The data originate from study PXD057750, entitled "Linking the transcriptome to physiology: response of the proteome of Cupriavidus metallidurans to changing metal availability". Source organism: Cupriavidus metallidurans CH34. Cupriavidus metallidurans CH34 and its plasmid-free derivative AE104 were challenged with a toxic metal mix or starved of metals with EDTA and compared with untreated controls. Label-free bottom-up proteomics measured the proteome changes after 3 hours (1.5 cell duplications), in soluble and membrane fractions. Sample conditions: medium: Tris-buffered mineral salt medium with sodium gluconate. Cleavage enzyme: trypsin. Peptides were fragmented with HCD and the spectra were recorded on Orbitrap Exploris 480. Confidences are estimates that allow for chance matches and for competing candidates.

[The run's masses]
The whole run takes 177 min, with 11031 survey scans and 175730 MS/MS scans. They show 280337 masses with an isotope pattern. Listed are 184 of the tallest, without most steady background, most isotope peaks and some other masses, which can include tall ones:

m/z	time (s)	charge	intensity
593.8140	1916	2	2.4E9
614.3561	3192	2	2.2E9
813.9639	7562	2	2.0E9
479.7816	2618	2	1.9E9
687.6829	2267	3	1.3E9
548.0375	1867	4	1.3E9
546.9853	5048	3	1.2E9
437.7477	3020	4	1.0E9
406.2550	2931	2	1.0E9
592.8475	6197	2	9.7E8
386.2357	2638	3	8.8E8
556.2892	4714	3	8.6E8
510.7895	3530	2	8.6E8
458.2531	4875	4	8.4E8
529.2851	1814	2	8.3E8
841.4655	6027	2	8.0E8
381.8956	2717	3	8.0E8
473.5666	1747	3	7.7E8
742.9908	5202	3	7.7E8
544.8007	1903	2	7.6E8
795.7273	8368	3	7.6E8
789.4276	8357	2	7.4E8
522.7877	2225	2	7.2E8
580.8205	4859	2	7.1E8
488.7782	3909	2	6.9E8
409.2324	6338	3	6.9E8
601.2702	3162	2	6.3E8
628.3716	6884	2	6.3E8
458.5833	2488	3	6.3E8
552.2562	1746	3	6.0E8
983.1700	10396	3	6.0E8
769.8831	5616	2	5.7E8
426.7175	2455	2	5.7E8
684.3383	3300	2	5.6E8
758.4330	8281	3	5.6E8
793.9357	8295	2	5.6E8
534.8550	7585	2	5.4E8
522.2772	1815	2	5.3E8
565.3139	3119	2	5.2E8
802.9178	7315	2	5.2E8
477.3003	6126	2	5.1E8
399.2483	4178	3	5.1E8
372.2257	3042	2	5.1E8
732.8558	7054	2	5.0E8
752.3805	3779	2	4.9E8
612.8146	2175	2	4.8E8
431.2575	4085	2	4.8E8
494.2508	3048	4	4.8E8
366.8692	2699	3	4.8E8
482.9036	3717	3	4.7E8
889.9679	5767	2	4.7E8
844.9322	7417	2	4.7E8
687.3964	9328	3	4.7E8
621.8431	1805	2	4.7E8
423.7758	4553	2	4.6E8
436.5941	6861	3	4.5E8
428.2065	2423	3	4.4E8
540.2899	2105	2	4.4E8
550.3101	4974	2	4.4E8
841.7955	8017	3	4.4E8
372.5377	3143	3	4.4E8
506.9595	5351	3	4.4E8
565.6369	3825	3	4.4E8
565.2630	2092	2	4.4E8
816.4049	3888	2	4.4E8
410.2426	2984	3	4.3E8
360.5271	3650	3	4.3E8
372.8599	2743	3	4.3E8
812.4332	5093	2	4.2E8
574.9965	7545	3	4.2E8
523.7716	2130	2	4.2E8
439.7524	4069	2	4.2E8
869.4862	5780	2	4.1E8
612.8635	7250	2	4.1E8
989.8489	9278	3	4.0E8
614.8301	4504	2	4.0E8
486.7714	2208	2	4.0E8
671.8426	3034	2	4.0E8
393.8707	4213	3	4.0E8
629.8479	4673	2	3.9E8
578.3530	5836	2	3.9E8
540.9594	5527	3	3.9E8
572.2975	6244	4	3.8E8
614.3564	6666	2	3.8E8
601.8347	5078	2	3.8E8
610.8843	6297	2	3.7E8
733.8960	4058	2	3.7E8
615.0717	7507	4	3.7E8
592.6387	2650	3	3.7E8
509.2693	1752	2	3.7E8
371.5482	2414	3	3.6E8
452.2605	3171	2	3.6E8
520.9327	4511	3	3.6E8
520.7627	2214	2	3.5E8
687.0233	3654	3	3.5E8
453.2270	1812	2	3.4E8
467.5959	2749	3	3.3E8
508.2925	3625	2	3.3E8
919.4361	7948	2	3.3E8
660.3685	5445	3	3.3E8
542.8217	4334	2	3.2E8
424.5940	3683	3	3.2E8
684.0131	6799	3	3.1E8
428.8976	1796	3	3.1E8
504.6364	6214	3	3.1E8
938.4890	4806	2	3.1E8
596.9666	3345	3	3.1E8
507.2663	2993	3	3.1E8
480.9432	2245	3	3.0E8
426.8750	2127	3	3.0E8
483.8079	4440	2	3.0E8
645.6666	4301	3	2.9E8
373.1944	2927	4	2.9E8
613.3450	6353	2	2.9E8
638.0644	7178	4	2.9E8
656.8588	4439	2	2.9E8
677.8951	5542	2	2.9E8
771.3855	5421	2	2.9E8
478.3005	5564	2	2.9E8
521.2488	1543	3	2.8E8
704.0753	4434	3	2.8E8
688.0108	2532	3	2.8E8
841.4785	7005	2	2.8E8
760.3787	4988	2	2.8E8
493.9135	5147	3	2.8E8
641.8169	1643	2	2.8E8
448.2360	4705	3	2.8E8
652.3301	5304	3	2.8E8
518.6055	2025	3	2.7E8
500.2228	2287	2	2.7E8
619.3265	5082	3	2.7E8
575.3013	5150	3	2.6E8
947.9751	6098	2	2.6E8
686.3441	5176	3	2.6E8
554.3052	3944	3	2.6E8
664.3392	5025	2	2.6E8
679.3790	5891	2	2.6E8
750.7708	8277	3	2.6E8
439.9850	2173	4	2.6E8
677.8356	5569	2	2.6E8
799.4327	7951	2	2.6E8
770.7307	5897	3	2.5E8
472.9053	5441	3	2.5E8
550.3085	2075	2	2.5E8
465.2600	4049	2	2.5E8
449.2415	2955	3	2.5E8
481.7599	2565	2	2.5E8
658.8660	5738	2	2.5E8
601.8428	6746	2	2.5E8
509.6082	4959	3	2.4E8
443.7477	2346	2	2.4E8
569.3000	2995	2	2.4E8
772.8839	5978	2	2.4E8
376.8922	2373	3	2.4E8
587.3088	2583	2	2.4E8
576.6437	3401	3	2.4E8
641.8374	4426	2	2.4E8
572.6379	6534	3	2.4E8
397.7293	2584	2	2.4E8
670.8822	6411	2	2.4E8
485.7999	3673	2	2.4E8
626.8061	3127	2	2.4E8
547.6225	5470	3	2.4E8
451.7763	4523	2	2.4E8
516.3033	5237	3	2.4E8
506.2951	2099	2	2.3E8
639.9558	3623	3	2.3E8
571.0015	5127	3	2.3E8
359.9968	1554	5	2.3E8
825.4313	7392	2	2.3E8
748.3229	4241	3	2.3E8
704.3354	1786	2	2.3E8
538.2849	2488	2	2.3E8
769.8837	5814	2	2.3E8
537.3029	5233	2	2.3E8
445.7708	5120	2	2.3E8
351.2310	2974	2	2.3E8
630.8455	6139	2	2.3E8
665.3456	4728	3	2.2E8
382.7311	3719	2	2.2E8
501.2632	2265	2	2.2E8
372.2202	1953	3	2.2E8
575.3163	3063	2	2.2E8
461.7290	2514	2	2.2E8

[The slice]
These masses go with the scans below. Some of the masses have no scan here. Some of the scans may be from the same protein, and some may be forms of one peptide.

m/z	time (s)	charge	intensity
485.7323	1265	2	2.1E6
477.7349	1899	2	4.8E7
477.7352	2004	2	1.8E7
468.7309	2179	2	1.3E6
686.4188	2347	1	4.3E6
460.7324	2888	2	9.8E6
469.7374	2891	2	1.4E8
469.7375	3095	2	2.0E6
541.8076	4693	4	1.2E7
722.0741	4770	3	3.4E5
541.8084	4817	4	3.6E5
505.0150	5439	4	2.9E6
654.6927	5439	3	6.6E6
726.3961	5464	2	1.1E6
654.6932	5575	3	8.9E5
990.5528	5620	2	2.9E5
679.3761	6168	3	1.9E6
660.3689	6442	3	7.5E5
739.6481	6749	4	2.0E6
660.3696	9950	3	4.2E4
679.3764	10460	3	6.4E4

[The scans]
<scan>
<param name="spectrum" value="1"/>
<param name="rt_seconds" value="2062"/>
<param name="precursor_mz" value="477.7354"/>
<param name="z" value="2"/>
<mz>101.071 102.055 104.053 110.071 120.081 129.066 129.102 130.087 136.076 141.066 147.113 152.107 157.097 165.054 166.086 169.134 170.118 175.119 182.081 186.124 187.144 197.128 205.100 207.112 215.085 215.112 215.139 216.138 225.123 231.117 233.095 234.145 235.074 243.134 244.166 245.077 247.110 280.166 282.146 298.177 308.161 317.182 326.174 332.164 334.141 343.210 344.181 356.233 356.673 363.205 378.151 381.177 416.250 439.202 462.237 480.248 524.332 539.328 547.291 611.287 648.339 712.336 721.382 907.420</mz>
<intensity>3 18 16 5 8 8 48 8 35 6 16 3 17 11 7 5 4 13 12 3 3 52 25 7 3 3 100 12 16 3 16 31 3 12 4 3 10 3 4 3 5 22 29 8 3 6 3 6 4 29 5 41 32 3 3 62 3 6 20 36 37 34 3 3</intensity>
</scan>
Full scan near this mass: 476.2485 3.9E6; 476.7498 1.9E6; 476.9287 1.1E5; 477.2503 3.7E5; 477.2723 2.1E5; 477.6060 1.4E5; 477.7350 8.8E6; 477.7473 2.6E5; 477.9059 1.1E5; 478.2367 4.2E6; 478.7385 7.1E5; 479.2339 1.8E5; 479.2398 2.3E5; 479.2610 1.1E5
Proposed peptides:
1. ELTMVM[Oxidation]SK (very high)
Source protein: Extra-cytoplasmic Solute Receptor (bug, Q1LS60)
Marked peaks: 215.139: a2 | 480.248: y4 | 129.102: y1-H2O | 381.177: y3 | 648.339: y6-CH4SO | 611.287: y5 | 712.336: y6 | 416.250: y4-CH4SO | 234.145: y2 | 326.174: b3-H2O | 205.100: int. TM-CO | 317.182: y3-CH4SO | 547.291: y5-CH4SO | 102.055: a1 | 233.095: int. TM | 225.123: b2-H2O | 147.113: y1 | 104.053: imm. M | 243.134: b2 | 247.110: int. VM[Oxidation] | 332.164: int. TMV | 130.087: y1-NH3 | 378.151: int. MVM[Oxidation] | 356.673: y6++ | 462.237: y4-H2O | 231.117: int. MV | 215.085: int. TM-H2O | 235.074: int. M[Oxidation]S | 344.181: b3 | 334.141: int. VM[Oxidation]S

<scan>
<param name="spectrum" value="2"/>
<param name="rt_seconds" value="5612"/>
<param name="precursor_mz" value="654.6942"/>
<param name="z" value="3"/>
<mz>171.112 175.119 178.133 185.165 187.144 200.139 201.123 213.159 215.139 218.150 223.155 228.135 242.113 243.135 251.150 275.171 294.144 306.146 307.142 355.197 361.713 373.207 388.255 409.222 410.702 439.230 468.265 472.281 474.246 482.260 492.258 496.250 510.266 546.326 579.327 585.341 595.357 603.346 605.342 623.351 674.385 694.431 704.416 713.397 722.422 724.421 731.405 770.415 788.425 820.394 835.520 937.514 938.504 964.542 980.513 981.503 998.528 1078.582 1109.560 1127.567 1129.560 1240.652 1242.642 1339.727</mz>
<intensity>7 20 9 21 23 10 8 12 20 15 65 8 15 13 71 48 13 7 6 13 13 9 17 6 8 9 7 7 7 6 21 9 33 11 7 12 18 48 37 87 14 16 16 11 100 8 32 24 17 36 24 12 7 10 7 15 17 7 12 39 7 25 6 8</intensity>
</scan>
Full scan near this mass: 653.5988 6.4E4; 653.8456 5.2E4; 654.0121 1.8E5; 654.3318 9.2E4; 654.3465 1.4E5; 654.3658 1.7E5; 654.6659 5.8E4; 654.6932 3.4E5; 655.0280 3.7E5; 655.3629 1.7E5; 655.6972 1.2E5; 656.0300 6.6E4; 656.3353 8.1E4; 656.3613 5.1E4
Proposed peptides:
1. HLGTTIVIEN[Ammonia-loss]LGGAGGTIGAK (moderate)
Source protein: Extra-cytoplasmic Solute Receptor (bug, Q1LS60), if the peptide is right
Marked peaks: 722.422: b7 | 623.351: b6 | 251.150: b2 | 223.155: a2 | 603.346: y7 | 275.171: y3 | 1127.567: y13 | 605.342: b6-H2O | 510.266: b5 | 731.405: y9 | 1240.652: y14 | 770.415: y10-H2O | 187.144: int. TI-CO | 185.165: int. IV-CO | 492.258: b5-H2O | 215.139: int. TI | 595.357: a6 | 998.528: y12 | 788.425: y10 | 388.255: y4 | 704.416: b7-H2O | 981.503: y12-NH3 | 218.150: y2 | 674.385: y8 | 243.135: int. IE | 361.713: b7++ | 213.159: int. IV | 1109.560: y13-H2O | 585.341: y7-H2O | 713.397: y9-H2O | 546.326: y6 | 200.139: y2-H2O | 964.542: b9 | 373.207: int. LGTT | 228.135: int. LGG | 1339.727: y15 | 201.123: y2-NH3 | 171.112: int. LG | 472.281: y5-NH3 | 980.513: y12-H2O | 409.222: b4

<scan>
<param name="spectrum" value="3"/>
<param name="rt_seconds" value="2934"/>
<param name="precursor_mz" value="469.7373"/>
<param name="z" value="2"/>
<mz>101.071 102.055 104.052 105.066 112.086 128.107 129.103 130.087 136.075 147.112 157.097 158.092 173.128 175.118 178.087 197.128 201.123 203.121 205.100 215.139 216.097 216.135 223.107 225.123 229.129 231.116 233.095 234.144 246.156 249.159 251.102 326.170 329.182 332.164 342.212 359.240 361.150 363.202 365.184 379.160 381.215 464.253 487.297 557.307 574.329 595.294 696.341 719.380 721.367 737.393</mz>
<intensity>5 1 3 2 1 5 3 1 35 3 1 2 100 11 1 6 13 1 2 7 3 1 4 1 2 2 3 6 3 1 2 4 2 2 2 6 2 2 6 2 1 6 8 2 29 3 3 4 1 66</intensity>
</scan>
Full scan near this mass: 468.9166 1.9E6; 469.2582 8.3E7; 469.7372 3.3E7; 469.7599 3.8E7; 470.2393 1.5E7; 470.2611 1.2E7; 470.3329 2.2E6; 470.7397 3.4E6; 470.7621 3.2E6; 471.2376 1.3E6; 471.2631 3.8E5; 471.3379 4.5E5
Against scan 1, this peptide measures about 16.00 Da lighter. Recurring here: scan 1's y1 and y2. Shifted by that mass: scan 1's y3 to 365.184, y4 to 464.253, y5 to 595.294, y6 to 696.341.
Proposed peptides:
1. ELTMVMSK (high)
Source protein: Extra-cytoplasmic Solute Receptor (bug, Q1LS60)
Marked peaks: 215.139: a2 | 234.144: y2 | 464.253: y4 | 365.184: y3 | 326.170: b3-H2O | 696.341: y6 | 129.103: y1-H2O | 595.294: y5 | 147.112: y1 | 104.052: imm. M | 130.087: y1-NH3 | 102.055: a1 | 216.135: y2-H2O | 225.123: b2-H2O
Likely co-fragmented peptide: SIYSQLAR (2+), giving 175.118: y1 | 201.123: b2 | 246.156: y2 | 359.240: y3 | 487.297: y4 | 574.329: y5 | 737.393: y6

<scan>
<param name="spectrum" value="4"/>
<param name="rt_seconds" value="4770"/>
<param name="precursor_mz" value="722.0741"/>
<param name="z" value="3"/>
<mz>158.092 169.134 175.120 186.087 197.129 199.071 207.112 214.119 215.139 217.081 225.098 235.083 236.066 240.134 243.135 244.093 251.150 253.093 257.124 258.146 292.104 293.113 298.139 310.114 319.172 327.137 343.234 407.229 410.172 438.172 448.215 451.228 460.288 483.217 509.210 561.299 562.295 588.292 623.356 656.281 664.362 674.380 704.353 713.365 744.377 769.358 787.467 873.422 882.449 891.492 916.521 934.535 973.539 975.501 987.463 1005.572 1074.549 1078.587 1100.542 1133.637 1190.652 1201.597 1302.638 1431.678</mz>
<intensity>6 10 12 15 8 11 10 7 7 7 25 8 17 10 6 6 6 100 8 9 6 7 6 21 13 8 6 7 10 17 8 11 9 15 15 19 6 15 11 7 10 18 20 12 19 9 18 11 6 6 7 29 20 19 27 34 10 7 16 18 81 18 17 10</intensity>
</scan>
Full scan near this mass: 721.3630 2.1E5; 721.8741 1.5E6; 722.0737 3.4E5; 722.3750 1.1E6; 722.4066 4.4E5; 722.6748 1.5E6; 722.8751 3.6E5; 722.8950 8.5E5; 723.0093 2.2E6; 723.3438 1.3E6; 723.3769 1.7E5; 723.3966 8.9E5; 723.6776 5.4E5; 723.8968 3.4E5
Proposed peptides:
1. HLGTTIVIENLGGAGGTIGAK[Carbamidomethyl]K (very low)
Source protein: Extra-cytoplasmic Solute Receptor (bug, Q1LS60), if the peptide is right
Marked peaks: 1005.572: y21-NH3++ | 973.539: y11 | 623.356: b6 | 460.288: y4 | 1078.587: b10 | 916.521: y10 | 251.150: b2

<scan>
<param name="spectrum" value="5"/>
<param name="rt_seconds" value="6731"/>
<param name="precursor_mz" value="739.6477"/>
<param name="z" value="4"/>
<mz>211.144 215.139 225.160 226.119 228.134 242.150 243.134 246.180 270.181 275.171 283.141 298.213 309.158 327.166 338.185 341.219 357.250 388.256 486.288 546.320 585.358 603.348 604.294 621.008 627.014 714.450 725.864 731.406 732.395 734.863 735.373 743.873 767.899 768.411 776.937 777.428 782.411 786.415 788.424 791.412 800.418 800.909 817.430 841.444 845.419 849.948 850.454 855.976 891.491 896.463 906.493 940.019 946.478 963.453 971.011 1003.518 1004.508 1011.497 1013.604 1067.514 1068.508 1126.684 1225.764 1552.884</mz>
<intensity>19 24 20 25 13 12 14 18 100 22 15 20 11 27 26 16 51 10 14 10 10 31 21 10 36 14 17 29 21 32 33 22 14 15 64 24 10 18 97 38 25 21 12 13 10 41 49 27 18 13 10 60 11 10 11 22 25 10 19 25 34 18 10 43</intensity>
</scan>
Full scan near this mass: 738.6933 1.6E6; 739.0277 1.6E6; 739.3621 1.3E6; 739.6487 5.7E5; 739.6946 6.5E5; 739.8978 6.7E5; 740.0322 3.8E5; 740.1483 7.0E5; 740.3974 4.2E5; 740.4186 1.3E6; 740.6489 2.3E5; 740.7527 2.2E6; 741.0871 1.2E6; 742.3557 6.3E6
Proposed peptides:
1. ELTMVMSK[Carbamidomethyl]HLGTTIVIENLGGAGGTIGAK (very low)
2. ELTMVMSKH[Carbamidomethyl]LGTTIVIENLGGAGGTIGAK (very low)
3. ELTMVM[Carbamidomethyl]SKHLGTTIVIENLGGAGGTIGAK (very low)
The peaks do not settle the modification site.
Source protein: Extra-cytoplasmic Solute Receptor (bug, Q1LS60), if the peptide is right
Marked peaks, taking the likeliest candidate: 788.424: y10 | 776.937: y17-H2O++ | 850.454: b15++ iso1 | 1552.884: y17-H2O | 849.948: b15++ | 791.412: b14-H2O++ | 734.863: b13-H2O++ | 603.348: y7 | 731.406: y9 | 855.976: y19-H2O++ | 800.418: b14++ | 215.139: a2 | 777.428: y17-NH3++ | 275.171: y3 | 743.873: b13++ | 243.134: b2 | 841.444: b15-NH3++ | 228.134: int. LGG | 242.150: int. IGA | 971.011: b17++ | 388.256: y4 | 546.320: y6 | 906.493: b16++

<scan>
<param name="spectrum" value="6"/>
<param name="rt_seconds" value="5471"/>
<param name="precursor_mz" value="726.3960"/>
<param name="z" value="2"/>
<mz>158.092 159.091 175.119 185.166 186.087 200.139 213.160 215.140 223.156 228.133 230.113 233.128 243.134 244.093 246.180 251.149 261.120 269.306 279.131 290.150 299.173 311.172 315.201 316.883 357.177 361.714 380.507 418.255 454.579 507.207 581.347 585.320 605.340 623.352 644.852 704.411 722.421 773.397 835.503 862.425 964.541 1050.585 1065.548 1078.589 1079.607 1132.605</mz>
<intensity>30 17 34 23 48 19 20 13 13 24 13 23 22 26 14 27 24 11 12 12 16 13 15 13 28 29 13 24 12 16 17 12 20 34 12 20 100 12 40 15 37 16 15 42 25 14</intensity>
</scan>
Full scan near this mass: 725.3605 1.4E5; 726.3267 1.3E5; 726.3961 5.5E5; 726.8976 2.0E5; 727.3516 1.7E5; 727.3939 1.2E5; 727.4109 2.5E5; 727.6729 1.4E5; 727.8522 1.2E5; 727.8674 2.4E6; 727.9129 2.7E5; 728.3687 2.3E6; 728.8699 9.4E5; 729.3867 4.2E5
Proposed peptides:
1. HLGTTIVIENLGGAG (very high)
Source protein: Extra-cytoplasmic Solute Receptor (bug, Q1LS60)
Marked peaks: 722.421: b7 | 186.087: y3-H2O | 1078.589: b10 | 835.503: b8 | 964.541: b9 | 623.352: b6 | 361.714: b7++ | 357.177: int. IEN | 251.149: b2 | 244.093: int. EN | 261.120: y4 | 418.255: b8++ | 228.133: int. NL | 185.166: int. IV-CO | 243.134: int. IE | 213.160: int. IV | 704.411: b7-H2O | 605.340: b6-H2O | 200.139: int. NL-CO | 299.173: int. LGGA | 215.140: int. TI | 223.156: a2 | 644.852: b13-NH3++

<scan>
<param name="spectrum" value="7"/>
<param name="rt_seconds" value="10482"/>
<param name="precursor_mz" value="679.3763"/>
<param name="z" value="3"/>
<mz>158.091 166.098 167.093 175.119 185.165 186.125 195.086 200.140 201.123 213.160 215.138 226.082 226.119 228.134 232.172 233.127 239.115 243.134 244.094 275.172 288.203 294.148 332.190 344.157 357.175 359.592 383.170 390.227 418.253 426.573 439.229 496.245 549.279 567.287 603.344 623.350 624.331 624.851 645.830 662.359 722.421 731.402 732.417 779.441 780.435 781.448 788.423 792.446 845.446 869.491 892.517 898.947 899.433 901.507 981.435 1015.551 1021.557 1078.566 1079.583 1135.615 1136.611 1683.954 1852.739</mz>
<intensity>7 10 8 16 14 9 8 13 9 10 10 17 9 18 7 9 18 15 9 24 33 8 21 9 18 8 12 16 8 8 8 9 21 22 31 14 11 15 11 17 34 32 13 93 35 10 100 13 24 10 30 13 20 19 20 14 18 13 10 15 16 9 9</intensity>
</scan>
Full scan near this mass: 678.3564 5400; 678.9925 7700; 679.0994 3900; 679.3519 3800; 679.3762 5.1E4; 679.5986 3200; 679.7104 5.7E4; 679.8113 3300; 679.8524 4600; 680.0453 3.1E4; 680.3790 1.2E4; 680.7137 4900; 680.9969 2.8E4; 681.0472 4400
Proposed peptides:
1. H[Carbamidomethyl]LGTTIVIENLGGAGGTIGAK (low)
2. [Carbamidomethyl]-HLGTTIVIENLGGAGGTIGAK (low)
The peaks do not settle the modification site.
Source protein: Extra-cytoplasmic Solute Receptor (bug, Q1LS60)
Marked peaks, taking the likeliest candidate: 788.423: y10 | 779.441: b7 | 731.402: y9 | 603.344: y7 | 892.517: b8 | 275.172: y3 | 567.287: b5 | 549.279: b5-H2O | 901.507: y11 | 357.175: int. IEN | 1021.557: b9 | 228.134: int. NL | 226.082: int. EN-H2O | 662.359: b6-H2O | 1136.611: b10 iso1 | 390.227: b7++ | 1135.615: b10 | 243.134: int. IE | 624.851: b11++ | 185.165: int. IV-CO | 1015.551: y12 | 200.140: y2-H2O | 213.160: int. IV | 215.138: int. TI | 244.094: int. EN | 201.123: y2-NH3 | 167.093: a1

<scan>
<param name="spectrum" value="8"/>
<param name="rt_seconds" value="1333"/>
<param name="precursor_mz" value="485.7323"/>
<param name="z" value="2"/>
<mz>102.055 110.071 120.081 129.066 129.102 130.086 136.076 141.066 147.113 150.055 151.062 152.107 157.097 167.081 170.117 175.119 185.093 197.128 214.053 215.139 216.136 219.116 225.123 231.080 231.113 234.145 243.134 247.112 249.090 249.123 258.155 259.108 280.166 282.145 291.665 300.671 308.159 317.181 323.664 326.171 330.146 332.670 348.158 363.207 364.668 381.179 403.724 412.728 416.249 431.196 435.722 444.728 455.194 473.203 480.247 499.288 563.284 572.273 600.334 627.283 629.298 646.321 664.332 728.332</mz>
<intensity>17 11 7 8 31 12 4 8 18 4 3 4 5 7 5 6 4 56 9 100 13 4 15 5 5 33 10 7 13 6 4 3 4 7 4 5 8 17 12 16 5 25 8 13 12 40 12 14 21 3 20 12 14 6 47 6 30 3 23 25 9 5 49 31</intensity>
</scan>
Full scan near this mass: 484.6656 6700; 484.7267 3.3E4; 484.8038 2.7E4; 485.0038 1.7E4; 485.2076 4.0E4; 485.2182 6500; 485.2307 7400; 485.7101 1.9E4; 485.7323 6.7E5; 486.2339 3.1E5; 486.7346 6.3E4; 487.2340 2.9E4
Against scan 1, this peptide measures about 15.99 Da heavier. The peaks in common include scan 1's b2, y1, y2, y3 and y4. Shifted by that mass, divided by the ion's charge: scan 1's y5 to 627.283, y6 to 728.332, y6++ to 364.668.
Proposed peptides:
1. ELTM[Oxidation]VM[Oxidation]SK (very high)
Source protein: Extra-cytoplasmic Solute Receptor (bug, Q1LS60)
Marked peaks: 215.139: a2 | 664.332: y6-CH4SO | 480.247: y4 | 381.179: y3 | 234.145: y2 | 129.102: y1-H2O | 728.332: y6 | 563.284: y5-CH4SO | 332.670: y6-CH4SO++ | 627.283: y5 | 416.249: y4-CH4SO | 147.113: y1 | 317.181: y3-CH4SO | 102.055: a1 | 326.171: b3-H2O | 225.123: b2-H2O | 249.090: int. TM[Oxidation] | 216.136: y2-H2O | 364.668: y6++ | 130.086: y1-NH3 | 243.134: b2 | 348.158: int. TM[Oxidation]V | 247.112: int. M[Oxidation]V | 473.203: b4-H2O | 330.146: int. TM[Oxidation]V-H2O | 231.080: int. TM[Oxidation]-H2O | 219.116: int. M[Oxidation]V-CO | 572.273: b5-H2O

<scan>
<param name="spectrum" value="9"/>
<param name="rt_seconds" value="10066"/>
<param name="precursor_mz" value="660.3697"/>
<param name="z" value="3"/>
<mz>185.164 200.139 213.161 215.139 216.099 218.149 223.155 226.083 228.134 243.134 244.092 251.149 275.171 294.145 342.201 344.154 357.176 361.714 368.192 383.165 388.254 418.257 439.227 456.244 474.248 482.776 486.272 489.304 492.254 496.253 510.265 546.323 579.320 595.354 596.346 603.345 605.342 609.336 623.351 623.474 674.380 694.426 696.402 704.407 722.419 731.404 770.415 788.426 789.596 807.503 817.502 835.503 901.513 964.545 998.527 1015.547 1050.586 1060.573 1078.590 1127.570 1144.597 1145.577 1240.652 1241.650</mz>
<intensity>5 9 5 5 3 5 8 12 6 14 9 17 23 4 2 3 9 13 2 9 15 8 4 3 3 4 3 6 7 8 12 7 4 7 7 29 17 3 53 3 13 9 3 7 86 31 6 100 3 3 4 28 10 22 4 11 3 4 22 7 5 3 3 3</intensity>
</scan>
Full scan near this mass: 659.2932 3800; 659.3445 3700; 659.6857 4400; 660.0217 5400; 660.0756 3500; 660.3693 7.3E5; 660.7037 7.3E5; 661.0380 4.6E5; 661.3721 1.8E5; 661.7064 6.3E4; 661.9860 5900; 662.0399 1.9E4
Relative to scan 6, this peptide measures about 527.31 Da heavier. Shared peaks include that scan's b2, b6, b7, b7++, b8, b8++, b9 and b10. Moved by the same mass: scan 6's y4 to 788.426 (y10 here).
Proposed peptides:
1. HLGTTIVIENLGGAGGTIGAK (very high)
Source protein: Extra-cytoplasmic Solute Receptor (bug, Q1LS60)
Marked peaks: 788.426: y10 | 722.419: b7 | 623.351: b6 | 731.404: y9 | 603.345: y7 | 835.503: b8 | 275.171: y3 | 964.545: b9 | 1078.590: b10 | 605.342: b6-H2O | 251.149: b2 | 388.254: y4 | 243.134: int. IE | 674.380: y8 | 361.714: b7++ | 510.265: b5 | 226.083: int. EN-H2O | 1015.547: y12 | 901.513: y11 | 200.139: y2-H2O | 244.092: int. EN | 357.176: int. IEN | 694.426: a7 | 418.257: b8++ | 223.155: a2 | 492.254: b5-H2O | 704.407: b7-H2O | 1127.570: y13-NH3 | 595.354: a6 | 596.346: b11++ | 546.323: y6 | 228.134: int. NL | 770.415: y10-H2O | 489.304: y5 | 218.149: y2 | 215.139: int. TI | 213.161: int. IV | 185.164: int. IV-CO | 1144.597: y13 | 998.527: y12-NH3 | 817.502: b8-H2O | 482.776: b9++ | 1060.573: b10-H2O | 456.244: int. VIEN | 807.503: a8 | 216.099: int. GGT | 1241.650: y14-NH3 iso1 | 1240.652: y14-NH3 | 342.201: int. VIE

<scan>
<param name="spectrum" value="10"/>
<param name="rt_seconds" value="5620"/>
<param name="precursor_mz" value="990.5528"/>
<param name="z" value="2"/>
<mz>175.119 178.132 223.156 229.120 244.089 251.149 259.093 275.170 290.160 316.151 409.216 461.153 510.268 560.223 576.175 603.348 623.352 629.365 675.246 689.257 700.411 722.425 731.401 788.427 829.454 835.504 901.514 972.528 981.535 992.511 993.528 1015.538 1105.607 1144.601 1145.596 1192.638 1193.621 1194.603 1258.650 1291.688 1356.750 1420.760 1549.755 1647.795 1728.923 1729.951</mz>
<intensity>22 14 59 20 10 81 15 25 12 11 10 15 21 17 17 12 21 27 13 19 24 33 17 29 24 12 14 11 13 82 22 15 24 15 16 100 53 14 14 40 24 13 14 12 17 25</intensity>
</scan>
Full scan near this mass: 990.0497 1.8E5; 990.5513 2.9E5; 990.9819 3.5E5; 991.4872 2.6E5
Proposed peptides:
1. HLGTTIVIENLGGAGGTIGAK picked at isotope +1 (very high)
Source protein: Extra-cytoplasmic Solute Receptor (bug, Q1LS60)
Marked peaks: 251.149: b2 | 223.156: a2 | 722.425: b7 | 788.427: y10 | 275.170: y3 | 1356.750: y15 | 510.268: b5 | 623.352: b6 | 731.401: y9 | 1728.923: y19 | 1145.596: y13 iso1 | 1144.601: y13 | 1015.538: y12 | 901.514: y11 | 981.535: prec-NH3++ | 603.348: y7 | 835.504: b8 | 290.160: b3-H2O | 409.216: b4

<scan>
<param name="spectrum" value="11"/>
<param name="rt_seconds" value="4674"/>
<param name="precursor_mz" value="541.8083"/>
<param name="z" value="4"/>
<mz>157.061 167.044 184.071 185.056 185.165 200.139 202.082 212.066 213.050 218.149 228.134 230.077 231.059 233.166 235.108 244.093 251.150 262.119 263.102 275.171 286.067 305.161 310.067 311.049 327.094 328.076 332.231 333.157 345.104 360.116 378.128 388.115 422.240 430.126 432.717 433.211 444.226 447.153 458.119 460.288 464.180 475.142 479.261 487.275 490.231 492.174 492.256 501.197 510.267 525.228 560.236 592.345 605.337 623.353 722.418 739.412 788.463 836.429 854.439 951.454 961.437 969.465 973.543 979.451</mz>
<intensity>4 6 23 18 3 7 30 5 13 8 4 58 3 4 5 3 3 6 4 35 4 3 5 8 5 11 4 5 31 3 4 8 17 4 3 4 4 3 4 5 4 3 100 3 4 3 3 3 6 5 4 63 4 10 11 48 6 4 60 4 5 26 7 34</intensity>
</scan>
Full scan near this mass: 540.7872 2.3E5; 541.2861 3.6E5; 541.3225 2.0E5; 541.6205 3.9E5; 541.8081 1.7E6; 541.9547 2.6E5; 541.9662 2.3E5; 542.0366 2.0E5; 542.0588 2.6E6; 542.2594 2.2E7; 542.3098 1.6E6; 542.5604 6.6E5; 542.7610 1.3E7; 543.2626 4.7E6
Proposed peptides:
1. HLGTTIVIENLGGAGGTIGAK[Carbamidomethyl]K (very low)
Source protein: Extra-cytoplasmic Solute Receptor (bug, Q1LS60), if the peptide is right
Marked peaks: 722.418: b7 | 623.353: b6 | 973.543: y11 | 510.267: b5 | 788.463: y8 | 460.288: y4 | 332.231: y2 | 605.337: b6-H2O | 492.256: b5-H2O | 251.150: b2 | 487.275: y11++

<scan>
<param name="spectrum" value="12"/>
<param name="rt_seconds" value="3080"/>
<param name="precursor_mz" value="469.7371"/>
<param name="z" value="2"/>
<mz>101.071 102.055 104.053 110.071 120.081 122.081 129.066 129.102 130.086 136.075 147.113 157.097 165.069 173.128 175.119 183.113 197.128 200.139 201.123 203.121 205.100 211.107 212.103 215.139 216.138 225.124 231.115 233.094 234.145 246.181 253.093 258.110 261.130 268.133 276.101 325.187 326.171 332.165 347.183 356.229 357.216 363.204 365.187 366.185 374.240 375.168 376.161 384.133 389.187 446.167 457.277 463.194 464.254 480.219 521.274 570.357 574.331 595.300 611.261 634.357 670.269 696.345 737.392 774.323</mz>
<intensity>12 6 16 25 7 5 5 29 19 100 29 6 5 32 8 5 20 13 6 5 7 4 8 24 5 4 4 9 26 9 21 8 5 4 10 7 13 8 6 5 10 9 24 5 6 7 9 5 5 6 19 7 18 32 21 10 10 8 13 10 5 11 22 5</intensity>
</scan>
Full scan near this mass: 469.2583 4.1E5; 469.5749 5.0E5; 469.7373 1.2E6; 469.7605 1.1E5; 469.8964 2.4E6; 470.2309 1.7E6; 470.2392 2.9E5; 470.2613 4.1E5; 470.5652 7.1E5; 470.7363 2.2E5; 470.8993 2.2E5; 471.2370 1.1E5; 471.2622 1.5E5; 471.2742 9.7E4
Same precursor as scan 3, but 2 min later. Recurring here: that scan's y1, y2, y3, y4, y5 and y6.
Proposed peptides:
1. ELTMVMSK (very high)
Source protein: Extra-cytoplasmic Solute Receptor (bug, Q1LS60)
Marked peaks: 129.102: y1-H2O | 147.113: y1 | 234.145: y2 | 365.187: y3 | 215.139: a2 | 130.086: y1-NH3 | 464.254: y4 | 104.053: imm. M | 326.171: b3-H2O | 696.345: y6 | 595.300: y5 | 332.165: int. TMV | 102.055: a1 | 216.138: y2-H2O | 225.124: b2-H2O
Likely co-fragmented peptide: NIHDMYLM[Oxidation]QVK (3+), giving 246.181: y2 | 374.240: y3 | 480.219: b4 | 521.274: y4 | 611.261: b5 | 634.357: y5 | 774.323: b6

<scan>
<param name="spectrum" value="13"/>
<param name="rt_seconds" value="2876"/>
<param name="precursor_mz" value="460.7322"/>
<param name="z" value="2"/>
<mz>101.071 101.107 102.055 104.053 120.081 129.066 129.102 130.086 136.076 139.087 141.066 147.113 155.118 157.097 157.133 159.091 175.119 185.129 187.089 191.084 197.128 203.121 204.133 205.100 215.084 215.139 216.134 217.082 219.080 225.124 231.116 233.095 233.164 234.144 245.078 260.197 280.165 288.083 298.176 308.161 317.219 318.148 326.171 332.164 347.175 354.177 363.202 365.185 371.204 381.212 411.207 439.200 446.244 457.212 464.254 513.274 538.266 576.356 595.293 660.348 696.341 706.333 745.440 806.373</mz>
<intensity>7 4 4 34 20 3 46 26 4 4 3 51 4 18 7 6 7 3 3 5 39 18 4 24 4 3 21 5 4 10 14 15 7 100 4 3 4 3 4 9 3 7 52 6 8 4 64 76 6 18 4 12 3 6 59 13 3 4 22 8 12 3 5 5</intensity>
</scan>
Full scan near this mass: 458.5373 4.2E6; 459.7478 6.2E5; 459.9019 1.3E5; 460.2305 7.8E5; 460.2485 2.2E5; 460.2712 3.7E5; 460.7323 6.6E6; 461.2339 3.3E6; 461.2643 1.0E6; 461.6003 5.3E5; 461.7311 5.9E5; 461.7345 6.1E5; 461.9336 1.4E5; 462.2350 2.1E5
Against scan 12, the neutral mass is about 18.01 Da lighter. The peaks in common include that scan's y1, y2, y3, y4, y5 and y6.
Proposed peptides:
1. [Glu->pyro-Glu]-ELTMVMSK (moderate)
Source protein: Extra-cytoplasmic Solute Receptor (bug, Q1LS60), if the peptide is right
Marked peaks: 234.144: y2 | 365.185: y3 | 464.254: y4 | 326.171: b3 | 147.113: y1 | 129.102: y1-H2O | 197.128: a2 | 104.053: imm. M | 130.086: y1-NH3 | 205.100: int. TM-CO | 595.293: y5 | 216.134: y2-H2O | 203.121: int. MV-CO | 233.095: int. TM | 231.116: int. MV | 696.341: y6 | 439.200: b4-H2O | 225.124: b2 | 308.161: b3-H2O | 347.175: y3-H2O | 318.148: int. VMS | 457.212: b4 | 332.164: int. TMV | 191.084: int. MS-CO | 102.055: imm. E | 219.080: int. MS | 298.176: a3 | 101.107: imm. K | 215.084: int. TM-H2O | 215.139: int. LT | 446.244: y4-H2O | 538.266: b5-H2O

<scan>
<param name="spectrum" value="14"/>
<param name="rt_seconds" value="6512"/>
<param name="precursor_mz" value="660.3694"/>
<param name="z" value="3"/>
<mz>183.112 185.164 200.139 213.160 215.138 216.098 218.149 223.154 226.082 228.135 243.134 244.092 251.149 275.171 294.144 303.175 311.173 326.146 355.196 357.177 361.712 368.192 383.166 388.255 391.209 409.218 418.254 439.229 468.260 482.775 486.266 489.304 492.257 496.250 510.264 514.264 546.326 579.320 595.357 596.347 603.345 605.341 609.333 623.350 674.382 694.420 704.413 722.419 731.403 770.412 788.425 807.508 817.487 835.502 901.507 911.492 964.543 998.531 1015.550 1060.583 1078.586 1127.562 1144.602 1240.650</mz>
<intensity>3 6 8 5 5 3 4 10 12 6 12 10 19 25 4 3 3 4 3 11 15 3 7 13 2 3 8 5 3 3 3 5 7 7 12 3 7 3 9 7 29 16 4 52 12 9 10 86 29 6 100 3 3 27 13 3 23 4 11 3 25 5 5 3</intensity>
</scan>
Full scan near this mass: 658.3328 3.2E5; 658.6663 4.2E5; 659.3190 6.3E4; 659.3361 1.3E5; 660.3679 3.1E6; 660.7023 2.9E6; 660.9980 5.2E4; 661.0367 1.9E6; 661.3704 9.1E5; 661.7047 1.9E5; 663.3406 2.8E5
The same precursor as scan 9, but 59 min earlier. Shared peaks include that scan's y6, y7, y8, y9, y10, y11, y12 and y13.
Proposed peptides:
1. HLGTTIVIENLGGAGGTIGAK (very high)
Source protein: Extra-cytoplasmic Solute Receptor (bug, Q1LS60)
Marked peaks: 788.425: y10 | 722.419: b7 | 623.350: b6 | 731.403: y9 | 603.345: y7 | 835.502: b8 | 275.171: y3 | 1078.586: b10 | 964.543: b9 | 251.149: b2 | 605.341: b6-H2O | 361.712: b7++ | 388.255: y4 | 901.507: y11 | 243.134: int. IE | 226.082: int. EN-H2O | 674.382: y8 | 510.264: b5 | 1015.550: y12 | 357.177: int. IEN | 223.154: a2 | 704.413: b7-H2O | 244.092: int. EN | 694.420: a7 | 595.357: a6 | 418.254: b8++ | 200.139: y2-H2O | 546.326: y6 | 492.257: b5-H2O | 228.135: int. NL | 770.412: y10-H2O | 185.164: int. IV-CO | 1127.562: y13-NH3 | 215.138: int. TI | 1144.602: y13 | 213.160: int. IV | 489.304: y5 | 218.149: y2 | 998.531: y12-NH3 | 817.487: b8-H2O | 807.508: a8 | 409.218: b4 | 1060.583: b10-H2O | 216.098: int. GGT | 482.775: b9++ | 303.175: b6-H2O++ | 1240.650: y14-NH3 | 391.209: b4-H2O

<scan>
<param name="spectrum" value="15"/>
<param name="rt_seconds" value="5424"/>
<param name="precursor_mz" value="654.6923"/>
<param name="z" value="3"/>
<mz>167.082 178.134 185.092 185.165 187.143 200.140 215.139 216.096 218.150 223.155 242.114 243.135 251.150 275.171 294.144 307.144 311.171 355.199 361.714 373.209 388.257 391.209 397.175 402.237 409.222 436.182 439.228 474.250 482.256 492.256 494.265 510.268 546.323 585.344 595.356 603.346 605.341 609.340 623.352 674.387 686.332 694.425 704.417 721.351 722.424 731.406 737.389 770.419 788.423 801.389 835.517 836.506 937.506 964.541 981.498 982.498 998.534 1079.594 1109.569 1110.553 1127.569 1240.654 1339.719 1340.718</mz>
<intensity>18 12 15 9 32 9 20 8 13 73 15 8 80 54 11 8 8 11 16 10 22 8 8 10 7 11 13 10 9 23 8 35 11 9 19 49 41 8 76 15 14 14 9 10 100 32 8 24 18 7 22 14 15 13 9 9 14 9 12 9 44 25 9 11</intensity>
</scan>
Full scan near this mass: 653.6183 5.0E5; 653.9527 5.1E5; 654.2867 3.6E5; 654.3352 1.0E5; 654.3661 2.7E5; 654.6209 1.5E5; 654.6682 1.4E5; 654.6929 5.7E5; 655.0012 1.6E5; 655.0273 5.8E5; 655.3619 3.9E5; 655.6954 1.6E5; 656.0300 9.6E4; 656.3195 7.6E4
Against scan 14, the neutral mass is about 17.03 Da lighter. Recurring here: that scan's y2, y3, y4, y6, y7, y8, y9 and y10. Shifted by that mass: that scan's y12 to 998.534, y13 to 1127.569.
Proposed peptides:
1. HLGTTIVIEN[Ammonia-loss]LGGAGGTIGAK (moderate)
Source protein: Extra-cytoplasmic Solute Receptor (bug, Q1LS60), if the peptide is right
Marked peaks: 722.424: b7 | 251.150: b2 | 623.352: b6 | 223.155: a2 | 275.171: y3 | 603.346: y7 | 1127.569: y13 | 605.341: b6-H2O | 510.268: b5 | 187.143: int. TI-CO | 731.406: y9 | 1240.654: y14 | 770.419: y10-H2O | 492.256: b5-H2O | 388.257: y4 | 835.517: b8 | 215.139: int. TI | 595.356: a6 | 788.423: y10 | 361.714: b7++ | 674.387: y8 | 998.534: y12 | 694.425: a7 | 964.541: b9 | 218.150: y2 | 1109.569: y13-H2O | 1340.718: y15 iso1 | 546.323: y6 | 373.209: int. LGTT | 704.417: b7-H2O | 982.498: y12-NH3 iso1 | 585.344: y7-H2O | 1110.553: y13-NH3 | 1339.719: y15 | 981.498: y12-NH3 | 200.140: y2-H2O | 243.135: int. IE | 391.209: b4-H2O | 216.096: int. GGT | 737.389: b16++ | 397.175: int. EN[Ammonia-loss]LG | 409.222: b4

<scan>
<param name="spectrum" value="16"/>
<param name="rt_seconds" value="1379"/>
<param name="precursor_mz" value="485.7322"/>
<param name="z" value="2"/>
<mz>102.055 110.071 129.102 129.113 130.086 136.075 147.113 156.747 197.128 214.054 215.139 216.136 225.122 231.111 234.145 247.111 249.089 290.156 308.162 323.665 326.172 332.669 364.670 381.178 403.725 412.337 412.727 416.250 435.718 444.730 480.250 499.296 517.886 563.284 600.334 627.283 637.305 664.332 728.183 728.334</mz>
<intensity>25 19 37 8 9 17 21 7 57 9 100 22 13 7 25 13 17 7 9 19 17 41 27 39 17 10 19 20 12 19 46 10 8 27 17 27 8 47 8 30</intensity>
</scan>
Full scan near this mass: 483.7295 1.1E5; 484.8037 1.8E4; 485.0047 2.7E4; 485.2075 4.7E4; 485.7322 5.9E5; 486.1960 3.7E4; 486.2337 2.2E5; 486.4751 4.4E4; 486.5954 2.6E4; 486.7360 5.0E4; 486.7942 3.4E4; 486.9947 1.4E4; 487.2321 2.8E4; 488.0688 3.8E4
Same precursor as scan 8. Shared peaks include that scan's y1, y2, y3, y4, y5, y6 and y6++.
Proposed peptides:
1. ELTM[Oxidation]VM[Oxidation]SK (very high)
Source protein: Extra-cytoplasmic Solute Receptor (bug, Q1LS60)
Marked peaks: 215.139: a2 | 664.332: y6-CH4SO | 480.250: y4 | 332.669: y6-CH4SO++ | 381.178: y3 | 129.102: y1-H2O | 728.334: y6 | 364.670: y6++ | 563.284: y5-CH4SO | 627.283: y5 | 102.055: a1 | 234.145: y2 | 216.136: y2-H2O | 147.113: y1 | 416.250: y4-CH4SO | 249.089: int. TM[Oxidation] | 326.172: b3-H2O | 247.111: int. M[Oxidation]V | 225.122: b2-H2O | 130.086: y1-NH3

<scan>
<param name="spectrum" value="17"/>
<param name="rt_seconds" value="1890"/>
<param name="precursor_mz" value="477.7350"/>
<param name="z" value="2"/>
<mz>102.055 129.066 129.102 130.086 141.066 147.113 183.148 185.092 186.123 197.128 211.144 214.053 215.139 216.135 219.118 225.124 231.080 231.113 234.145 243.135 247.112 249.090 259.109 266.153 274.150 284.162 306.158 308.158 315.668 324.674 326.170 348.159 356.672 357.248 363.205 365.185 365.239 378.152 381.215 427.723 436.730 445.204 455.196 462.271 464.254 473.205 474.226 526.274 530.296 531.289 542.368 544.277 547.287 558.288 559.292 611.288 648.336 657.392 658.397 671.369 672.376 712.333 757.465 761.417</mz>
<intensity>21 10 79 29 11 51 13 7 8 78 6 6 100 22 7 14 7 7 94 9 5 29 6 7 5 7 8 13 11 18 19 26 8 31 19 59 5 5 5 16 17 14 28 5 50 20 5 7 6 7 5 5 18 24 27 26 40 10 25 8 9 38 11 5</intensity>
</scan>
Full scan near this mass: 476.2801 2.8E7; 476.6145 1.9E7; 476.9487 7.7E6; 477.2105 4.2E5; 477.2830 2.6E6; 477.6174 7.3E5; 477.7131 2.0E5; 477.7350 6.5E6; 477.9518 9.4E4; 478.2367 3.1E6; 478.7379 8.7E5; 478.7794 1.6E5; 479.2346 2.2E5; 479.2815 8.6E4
The same precursor as scan 1, but 3 min earlier. A modification may sit on another residue here, which would move the fragments between the two sites. Shared peaks include that scan's b2, y1, y2, y5, y6 and y6++.
Proposed peptides:
1. ELTM[Oxidation]VMSK (very high)
Source protein: Extra-cytoplasmic Solute Receptor (bug, Q1LS60)
Marked peaks: 215.139: a2 | 234.145: y2 | 129.102: y1-H2O | 365.185: y3 | 147.113: y1 | 464.254: y4 | 648.336: y6-CH4SO | 712.333: y6 | 249.090: int. TM[Oxidation] | 130.086: y1-NH3 | 611.288: y5 | 348.159: y3-NH3 | 216.135: y2-H2O | 102.055: a1 | 473.205: b4-H2O | 326.170: b3-H2O | 547.287: y5-CH4SO | 324.674: y6-CH4SO++ | 225.124: b2-H2O | 243.135: b2 | 356.672: y6++ | 219.118: int. M[Oxidation]V-CO | 231.080: int. TM[Oxidation]-H2O | 247.112: int. M[Oxidation]V | 378.152: int. M[Oxidation]VM | 761.417: y7-CH4SO

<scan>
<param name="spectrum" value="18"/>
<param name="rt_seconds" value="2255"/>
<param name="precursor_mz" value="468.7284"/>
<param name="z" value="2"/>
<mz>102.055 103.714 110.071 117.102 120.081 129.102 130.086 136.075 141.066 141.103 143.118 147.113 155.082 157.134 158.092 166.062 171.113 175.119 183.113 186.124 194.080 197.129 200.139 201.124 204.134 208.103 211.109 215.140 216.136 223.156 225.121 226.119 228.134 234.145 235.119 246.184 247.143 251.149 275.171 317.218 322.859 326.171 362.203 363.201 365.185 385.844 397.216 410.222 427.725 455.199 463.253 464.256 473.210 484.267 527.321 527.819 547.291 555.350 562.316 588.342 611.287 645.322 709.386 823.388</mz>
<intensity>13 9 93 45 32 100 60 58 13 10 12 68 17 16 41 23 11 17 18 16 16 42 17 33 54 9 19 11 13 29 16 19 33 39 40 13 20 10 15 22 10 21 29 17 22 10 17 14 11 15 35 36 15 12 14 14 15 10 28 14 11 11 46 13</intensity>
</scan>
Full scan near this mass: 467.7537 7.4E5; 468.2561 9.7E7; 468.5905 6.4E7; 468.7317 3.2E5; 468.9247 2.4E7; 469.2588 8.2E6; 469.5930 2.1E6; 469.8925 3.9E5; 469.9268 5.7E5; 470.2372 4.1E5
Relative to scan 17, this peptide measures about 18.01 Da lighter. Shared peaks include that scan's y1, y2, y3, y4 and y5. Moved by the same mass: scan 17's b2 to 225.121.
Proposed peptides:
1. [Glu->pyro-Glu]-ELTM[Oxidation]VMSK (moderate)
Source protein: Extra-cytoplasmic Solute Receptor (bug, Q1LS60), if the peptide is right
Marked peaks: 129.102: y1-H2O | 147.113: y1 | 130.086: y1-NH3 | 197.129: a2 | 234.145: y2 | 464.256: y4 | 365.185: y3 | 326.171: b3 | 225.121: b2 | 547.291: y5-CH4SO | 455.199: b4-H2O | 473.210: b4 | 216.136: y2-H2O | 102.055: imm. E | 611.287: y5

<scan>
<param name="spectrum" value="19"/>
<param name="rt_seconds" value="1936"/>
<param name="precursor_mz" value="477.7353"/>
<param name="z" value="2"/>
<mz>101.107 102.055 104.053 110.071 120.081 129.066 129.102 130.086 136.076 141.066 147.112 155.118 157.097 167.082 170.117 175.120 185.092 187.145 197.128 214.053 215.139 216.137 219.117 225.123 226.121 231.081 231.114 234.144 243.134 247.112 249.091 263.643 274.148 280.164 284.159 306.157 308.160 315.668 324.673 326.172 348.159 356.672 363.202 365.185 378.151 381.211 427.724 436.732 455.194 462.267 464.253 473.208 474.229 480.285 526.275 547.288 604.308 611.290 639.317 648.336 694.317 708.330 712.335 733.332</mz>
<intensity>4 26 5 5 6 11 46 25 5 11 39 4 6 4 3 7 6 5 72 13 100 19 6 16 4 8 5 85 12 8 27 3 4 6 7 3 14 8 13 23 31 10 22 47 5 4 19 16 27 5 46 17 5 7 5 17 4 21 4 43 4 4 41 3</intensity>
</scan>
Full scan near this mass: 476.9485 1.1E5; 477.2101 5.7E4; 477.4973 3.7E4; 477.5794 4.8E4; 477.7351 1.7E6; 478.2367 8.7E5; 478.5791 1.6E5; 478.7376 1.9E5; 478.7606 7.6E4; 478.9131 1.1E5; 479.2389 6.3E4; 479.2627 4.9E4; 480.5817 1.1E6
The same precursor as scan 1, but 2 min earlier. A modification may sit on another residue here, which would move the fragments between the two sites. Recurring here: scan 1's b2, y1, y2, y5, y6 and y6++.
Proposed peptides:
1. ELTM[Oxidation]VMSK (very high)
Source protein: Extra-cytoplasmic Solute Receptor (bug, Q1LS60)
Marked peaks: 215.139: a2 | 234.144: y2 | 365.185: y3 | 129.102: y1-H2O | 464.253: y4 | 648.336: y6-CH4SO | 712.335: y6 | 147.112: y1 | 348.159: y3-NH3 | 249.091: int. TM[Oxidation] | 102.055: a1 | 130.086: y1-NH3 | 326.172: b3-H2O | 611.290: y5 | 216.137: y2-H2O | 547.288: y5-CH4SO | 473.208: b4-H2O | 225.123: b2-H2O | 324.673: y6-CH4SO++ | 243.134: b2 | 356.672: y6++ | 247.112: int. M[Oxidation]V | 231.081: int. TM[Oxidation]-H2O | 219.117: int. M[Oxidation]V-CO | 378.151: int. M[Oxidation]VM | 104.053: imm. M | 231.114: int. VM | 101.107: imm. K

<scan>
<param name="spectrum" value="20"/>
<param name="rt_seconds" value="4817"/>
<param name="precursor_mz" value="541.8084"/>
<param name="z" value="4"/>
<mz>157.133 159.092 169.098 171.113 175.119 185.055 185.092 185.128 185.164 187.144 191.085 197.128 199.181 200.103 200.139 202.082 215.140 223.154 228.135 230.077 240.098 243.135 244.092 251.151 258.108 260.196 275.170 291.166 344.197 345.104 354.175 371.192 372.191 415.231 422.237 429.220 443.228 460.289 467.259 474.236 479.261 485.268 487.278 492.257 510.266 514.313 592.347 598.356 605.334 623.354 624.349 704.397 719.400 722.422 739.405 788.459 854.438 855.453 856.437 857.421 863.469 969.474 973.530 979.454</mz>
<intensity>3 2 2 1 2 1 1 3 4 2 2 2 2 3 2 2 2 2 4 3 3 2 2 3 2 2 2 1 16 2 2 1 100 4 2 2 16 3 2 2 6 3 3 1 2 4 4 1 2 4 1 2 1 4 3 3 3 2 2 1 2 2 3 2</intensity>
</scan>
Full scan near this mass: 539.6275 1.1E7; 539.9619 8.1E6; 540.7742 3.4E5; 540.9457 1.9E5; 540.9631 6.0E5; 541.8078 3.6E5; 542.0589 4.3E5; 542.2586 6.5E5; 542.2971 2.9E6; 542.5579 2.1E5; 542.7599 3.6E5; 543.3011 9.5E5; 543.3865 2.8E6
Proposed peptides:
1. HLGTTIVIENLGGAGGTIGAK[Carbamidomethyl]K (very low)
Source protein: Extra-cytoplasmic Solute Receptor (bug, Q1LS60), if the peptide is right
Marked peaks: 722.422: b7 | 623.354: b6 | 973.530: y11 | 460.289: y4 | 251.151: b2 | 487.278: y11++ | 788.459: y8 | 510.266: b5 | 605.334: b6-H2O | 704.397: b7-H2O | 223.154: a2 | 492.257: b5-H2O

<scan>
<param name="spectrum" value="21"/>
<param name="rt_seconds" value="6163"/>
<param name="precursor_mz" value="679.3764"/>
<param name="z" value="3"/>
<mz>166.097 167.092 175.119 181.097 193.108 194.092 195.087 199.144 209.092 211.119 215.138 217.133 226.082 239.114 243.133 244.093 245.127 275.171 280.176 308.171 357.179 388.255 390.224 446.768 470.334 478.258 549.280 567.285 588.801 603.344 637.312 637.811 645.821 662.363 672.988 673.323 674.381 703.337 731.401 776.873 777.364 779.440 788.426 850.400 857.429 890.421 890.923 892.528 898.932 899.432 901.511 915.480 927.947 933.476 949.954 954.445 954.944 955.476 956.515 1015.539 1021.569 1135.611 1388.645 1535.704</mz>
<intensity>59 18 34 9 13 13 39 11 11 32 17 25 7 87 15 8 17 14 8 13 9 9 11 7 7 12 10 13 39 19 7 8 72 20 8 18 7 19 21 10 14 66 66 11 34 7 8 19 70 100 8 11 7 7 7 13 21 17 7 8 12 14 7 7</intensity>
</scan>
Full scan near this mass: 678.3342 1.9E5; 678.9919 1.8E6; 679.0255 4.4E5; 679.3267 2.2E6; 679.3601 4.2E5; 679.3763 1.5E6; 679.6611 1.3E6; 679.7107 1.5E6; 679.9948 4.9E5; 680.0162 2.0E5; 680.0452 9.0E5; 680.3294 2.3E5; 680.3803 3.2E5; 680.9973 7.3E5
Relative to scan 9, this peptide measures about 57.02 Da heavier. Shared peaks include scan 9's y3, y4, y7, y8, y9, y10 and y11. Moved by the same mass, divided by the ion's charge: that scan's b2 to 308.171, b5 to 567.285, b7 to 779.440, b7++ to 390.224, b8 to 892.528.
Proposed peptides:
1. H[Carbamidomethyl]LGTTIVIENLGGAGGTIGAK (low)
2. [Carbamidomethyl]-HLGTTIVIENLGGAGGTIGAK (very low)
The peaks do not settle the modification site.
Source protein: Extra-cytoplasmic Solute Receptor (bug, Q1LS60)
Marked peaks, taking the likeliest candidate: 788.426: y10 | 779.440: b7 | 731.401: y9 | 662.363: b6-H2O | 892.528: b8 | 603.344: y7 | 167.092: a1 | 1135.611: b10 | 275.171: y3 | 567.285: b5 | 308.171: b2 | 1021.569: b9 | 390.224: b7++ | 549.280: b5-H2O | 388.255: y4 | 357.179: int. IEN | 280.176: a2 | 901.511: y11 | 446.768: b8++ | 674.381: y8

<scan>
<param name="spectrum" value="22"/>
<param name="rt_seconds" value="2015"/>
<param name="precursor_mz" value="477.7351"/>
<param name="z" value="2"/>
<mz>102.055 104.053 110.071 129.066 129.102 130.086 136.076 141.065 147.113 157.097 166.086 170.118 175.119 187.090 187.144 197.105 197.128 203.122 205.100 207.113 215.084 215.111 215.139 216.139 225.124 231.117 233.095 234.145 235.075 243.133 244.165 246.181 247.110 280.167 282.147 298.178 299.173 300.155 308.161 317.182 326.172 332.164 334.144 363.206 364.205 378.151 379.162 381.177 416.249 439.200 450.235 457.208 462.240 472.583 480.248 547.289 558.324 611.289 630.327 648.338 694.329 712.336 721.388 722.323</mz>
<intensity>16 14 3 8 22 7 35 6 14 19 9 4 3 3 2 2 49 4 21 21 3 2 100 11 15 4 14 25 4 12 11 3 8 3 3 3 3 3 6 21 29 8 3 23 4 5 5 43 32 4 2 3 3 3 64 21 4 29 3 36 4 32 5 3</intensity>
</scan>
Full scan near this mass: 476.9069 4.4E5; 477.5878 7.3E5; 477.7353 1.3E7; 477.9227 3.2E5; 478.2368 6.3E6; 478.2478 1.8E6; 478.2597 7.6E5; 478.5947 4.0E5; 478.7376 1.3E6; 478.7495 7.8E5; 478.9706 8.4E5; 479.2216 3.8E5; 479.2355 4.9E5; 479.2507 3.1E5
The same precursor as scan 17, but 2 min later. A modification may sit on another residue here, which would move the fragments between the two sites. Recurring here: scan 17's b2, y1, y2, y5 and y6.
Proposed peptides:
1. ELTMVM[Oxidation]SK (very high)
Source protein: Extra-cytoplasmic Solute Receptor (bug, Q1LS60)
Marked peaks: 215.139: a2 | 480.248: y4 | 381.177: y3 | 648.338: y6-CH4SO | 712.336: y6 | 416.249: y4-CH4SO | 611.289: y5 | 326.172: b3-H2O | 234.145: y2 | 129.102: y1-H2O | 317.182: y3-CH4SO | 205.100: int. TM-CO | 547.289: y5-CH4SO | 102.055: a1 | 225.124: b2-H2O | 104.053: imm. M | 147.113: y1 | 233.095: int. TM | 243.133: b2 | 332.164: int. TMV | 247.110: int. VM[Oxidation] | 130.086: y1-NH3 | 378.151: int. MVM[Oxidation] | 231.117: int. MV | 235.075: int. M[Oxidation]S | 694.329: y6-H2O | 203.122: int. MV-CO | 462.240: y4-H2O | 334.144: int. VM[Oxidation]S | 215.084: int. TM-H2O | 457.208: b4-H2O

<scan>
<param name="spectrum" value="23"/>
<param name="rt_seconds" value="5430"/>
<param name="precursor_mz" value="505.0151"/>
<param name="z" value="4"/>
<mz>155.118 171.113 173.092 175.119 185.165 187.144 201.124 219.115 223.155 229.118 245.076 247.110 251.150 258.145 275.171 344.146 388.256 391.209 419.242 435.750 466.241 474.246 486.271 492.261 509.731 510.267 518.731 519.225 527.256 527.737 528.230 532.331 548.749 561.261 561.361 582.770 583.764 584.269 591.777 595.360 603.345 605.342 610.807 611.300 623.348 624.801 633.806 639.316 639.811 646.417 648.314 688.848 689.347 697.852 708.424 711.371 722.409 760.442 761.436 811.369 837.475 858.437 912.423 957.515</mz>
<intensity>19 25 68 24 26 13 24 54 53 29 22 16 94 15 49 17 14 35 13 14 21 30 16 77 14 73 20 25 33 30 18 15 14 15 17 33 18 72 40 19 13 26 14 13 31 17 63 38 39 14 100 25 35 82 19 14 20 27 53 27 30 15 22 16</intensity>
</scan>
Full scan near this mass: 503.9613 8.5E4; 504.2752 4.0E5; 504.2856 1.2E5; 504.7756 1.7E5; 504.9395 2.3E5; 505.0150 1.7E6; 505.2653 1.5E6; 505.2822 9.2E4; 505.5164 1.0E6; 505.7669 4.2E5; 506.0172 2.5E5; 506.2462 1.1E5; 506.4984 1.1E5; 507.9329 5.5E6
Proposed peptides:
1. HLGTTIVIENLGGAGGTIGAK, carrying a calcium ion in place of two protons (+37.947 Da) at an undetermined site (low)
Source protein: Extra-cytoplasmic Solute Receptor (bug, Q1LS60), if the peptide is right
Marked peaks: 648.314: y14++ | 251.150: b2 | 697.852: y15++ | 492.261: b5-H2O | 510.267: b5 | 223.155: a2 | 275.171: y3 | 591.777: y13++ | 639.811: y14-NH3++ | 639.316: y14-H2O++ | 391.209: b4-H2O | 689.347: y15-NH3++ | 582.770: y13-H2O++ | 623.348: b6 | 605.342: b6-H2O | 688.848: y15-H2O++ | 171.113: int. LG | 201.124: y2-NH3 | 722.409: b7 | 258.145: y3-NH3 | 388.256: y4 | 603.345: y7

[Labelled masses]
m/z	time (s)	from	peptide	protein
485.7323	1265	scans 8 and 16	ELTM[Oxidation]VM[Oxidation]SK	bug
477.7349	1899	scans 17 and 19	ELTM[Oxidation]VMSK	bug
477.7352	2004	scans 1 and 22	ELTMVM[Oxidation]SK	bug
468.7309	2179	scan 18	[Glu->pyro-Glu]-ELTM[Oxidation]VMSK (uncertain)	bug, if the peptide is right
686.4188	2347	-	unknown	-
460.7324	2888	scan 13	[Glu->pyro-Glu]-ELTMVMSK (uncertain)	bug, if the peptide is right
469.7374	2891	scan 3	ELTMVMSK	bug
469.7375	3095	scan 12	ELTMVMSK	bug
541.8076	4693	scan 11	HLGTTIVIENLGGAGGTIGAK[Carbamidomethyl]K (only a guess)	bug, if the peptide is right
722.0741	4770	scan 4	HLGTTIVIENLGGAGGTIGAK[Carbamidomethyl]K (only a guess)	bug, if the peptide is right
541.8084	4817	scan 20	HLGTTIVIENLGGAGGTIGAK[Carbamidomethyl]K (only a guess)	bug, if the peptide is right
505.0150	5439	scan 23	HLGTTIVIENLGGAGGTIGAK, carrying a calcium ion in place of two protons (+37.947 Da) at an undetermined site (only a guess)	bug, if the peptide is right
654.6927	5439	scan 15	HLGTTIVIEN[Ammonia-loss]LGGAGGTIGAK (uncertain)	bug, if the peptide is right
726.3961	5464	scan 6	HLGTTIVIENLGGAG	bug
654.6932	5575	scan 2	HLGTTIVIEN[Ammonia-loss]LGGAGGTIGAK (uncertain)	bug, if the peptide is right
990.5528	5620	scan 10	HLGTTIVIENLGGAGGTIGAK picked at isotope +1	bug
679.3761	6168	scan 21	H[Carbamidomethyl]LGTTIVIENLGGAGGTIGAK (site uncertain)	bug
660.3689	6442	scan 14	HLGTTIVIENLGGAGGTIGAK	bug
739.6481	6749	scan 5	ELTMVMSK[Carbamidomethyl]HLGTTIVIENLGGAGGTIGAK (only a guess)	bug, if the peptide is right
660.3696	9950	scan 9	HLGTTIVIENLGGAGGTIGAK	bug
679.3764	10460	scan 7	H[Carbamidomethyl]LGTTIVIENLGGAGGTIGAK (site uncertain)	bug

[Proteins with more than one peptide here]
- Scans 1, 3, 6, 7, 8, 9, 10, 12, 14, 16, 17, 19, 21 and 22: 3 peptides of Extra-cytoplasmic Solute Receptor (bug, Q1LS60). These scans cover residues 52-80 of its 328 residues. Scans 2, 4, 5, 11, 13, 15, 18, 20 and 23 may belong here too.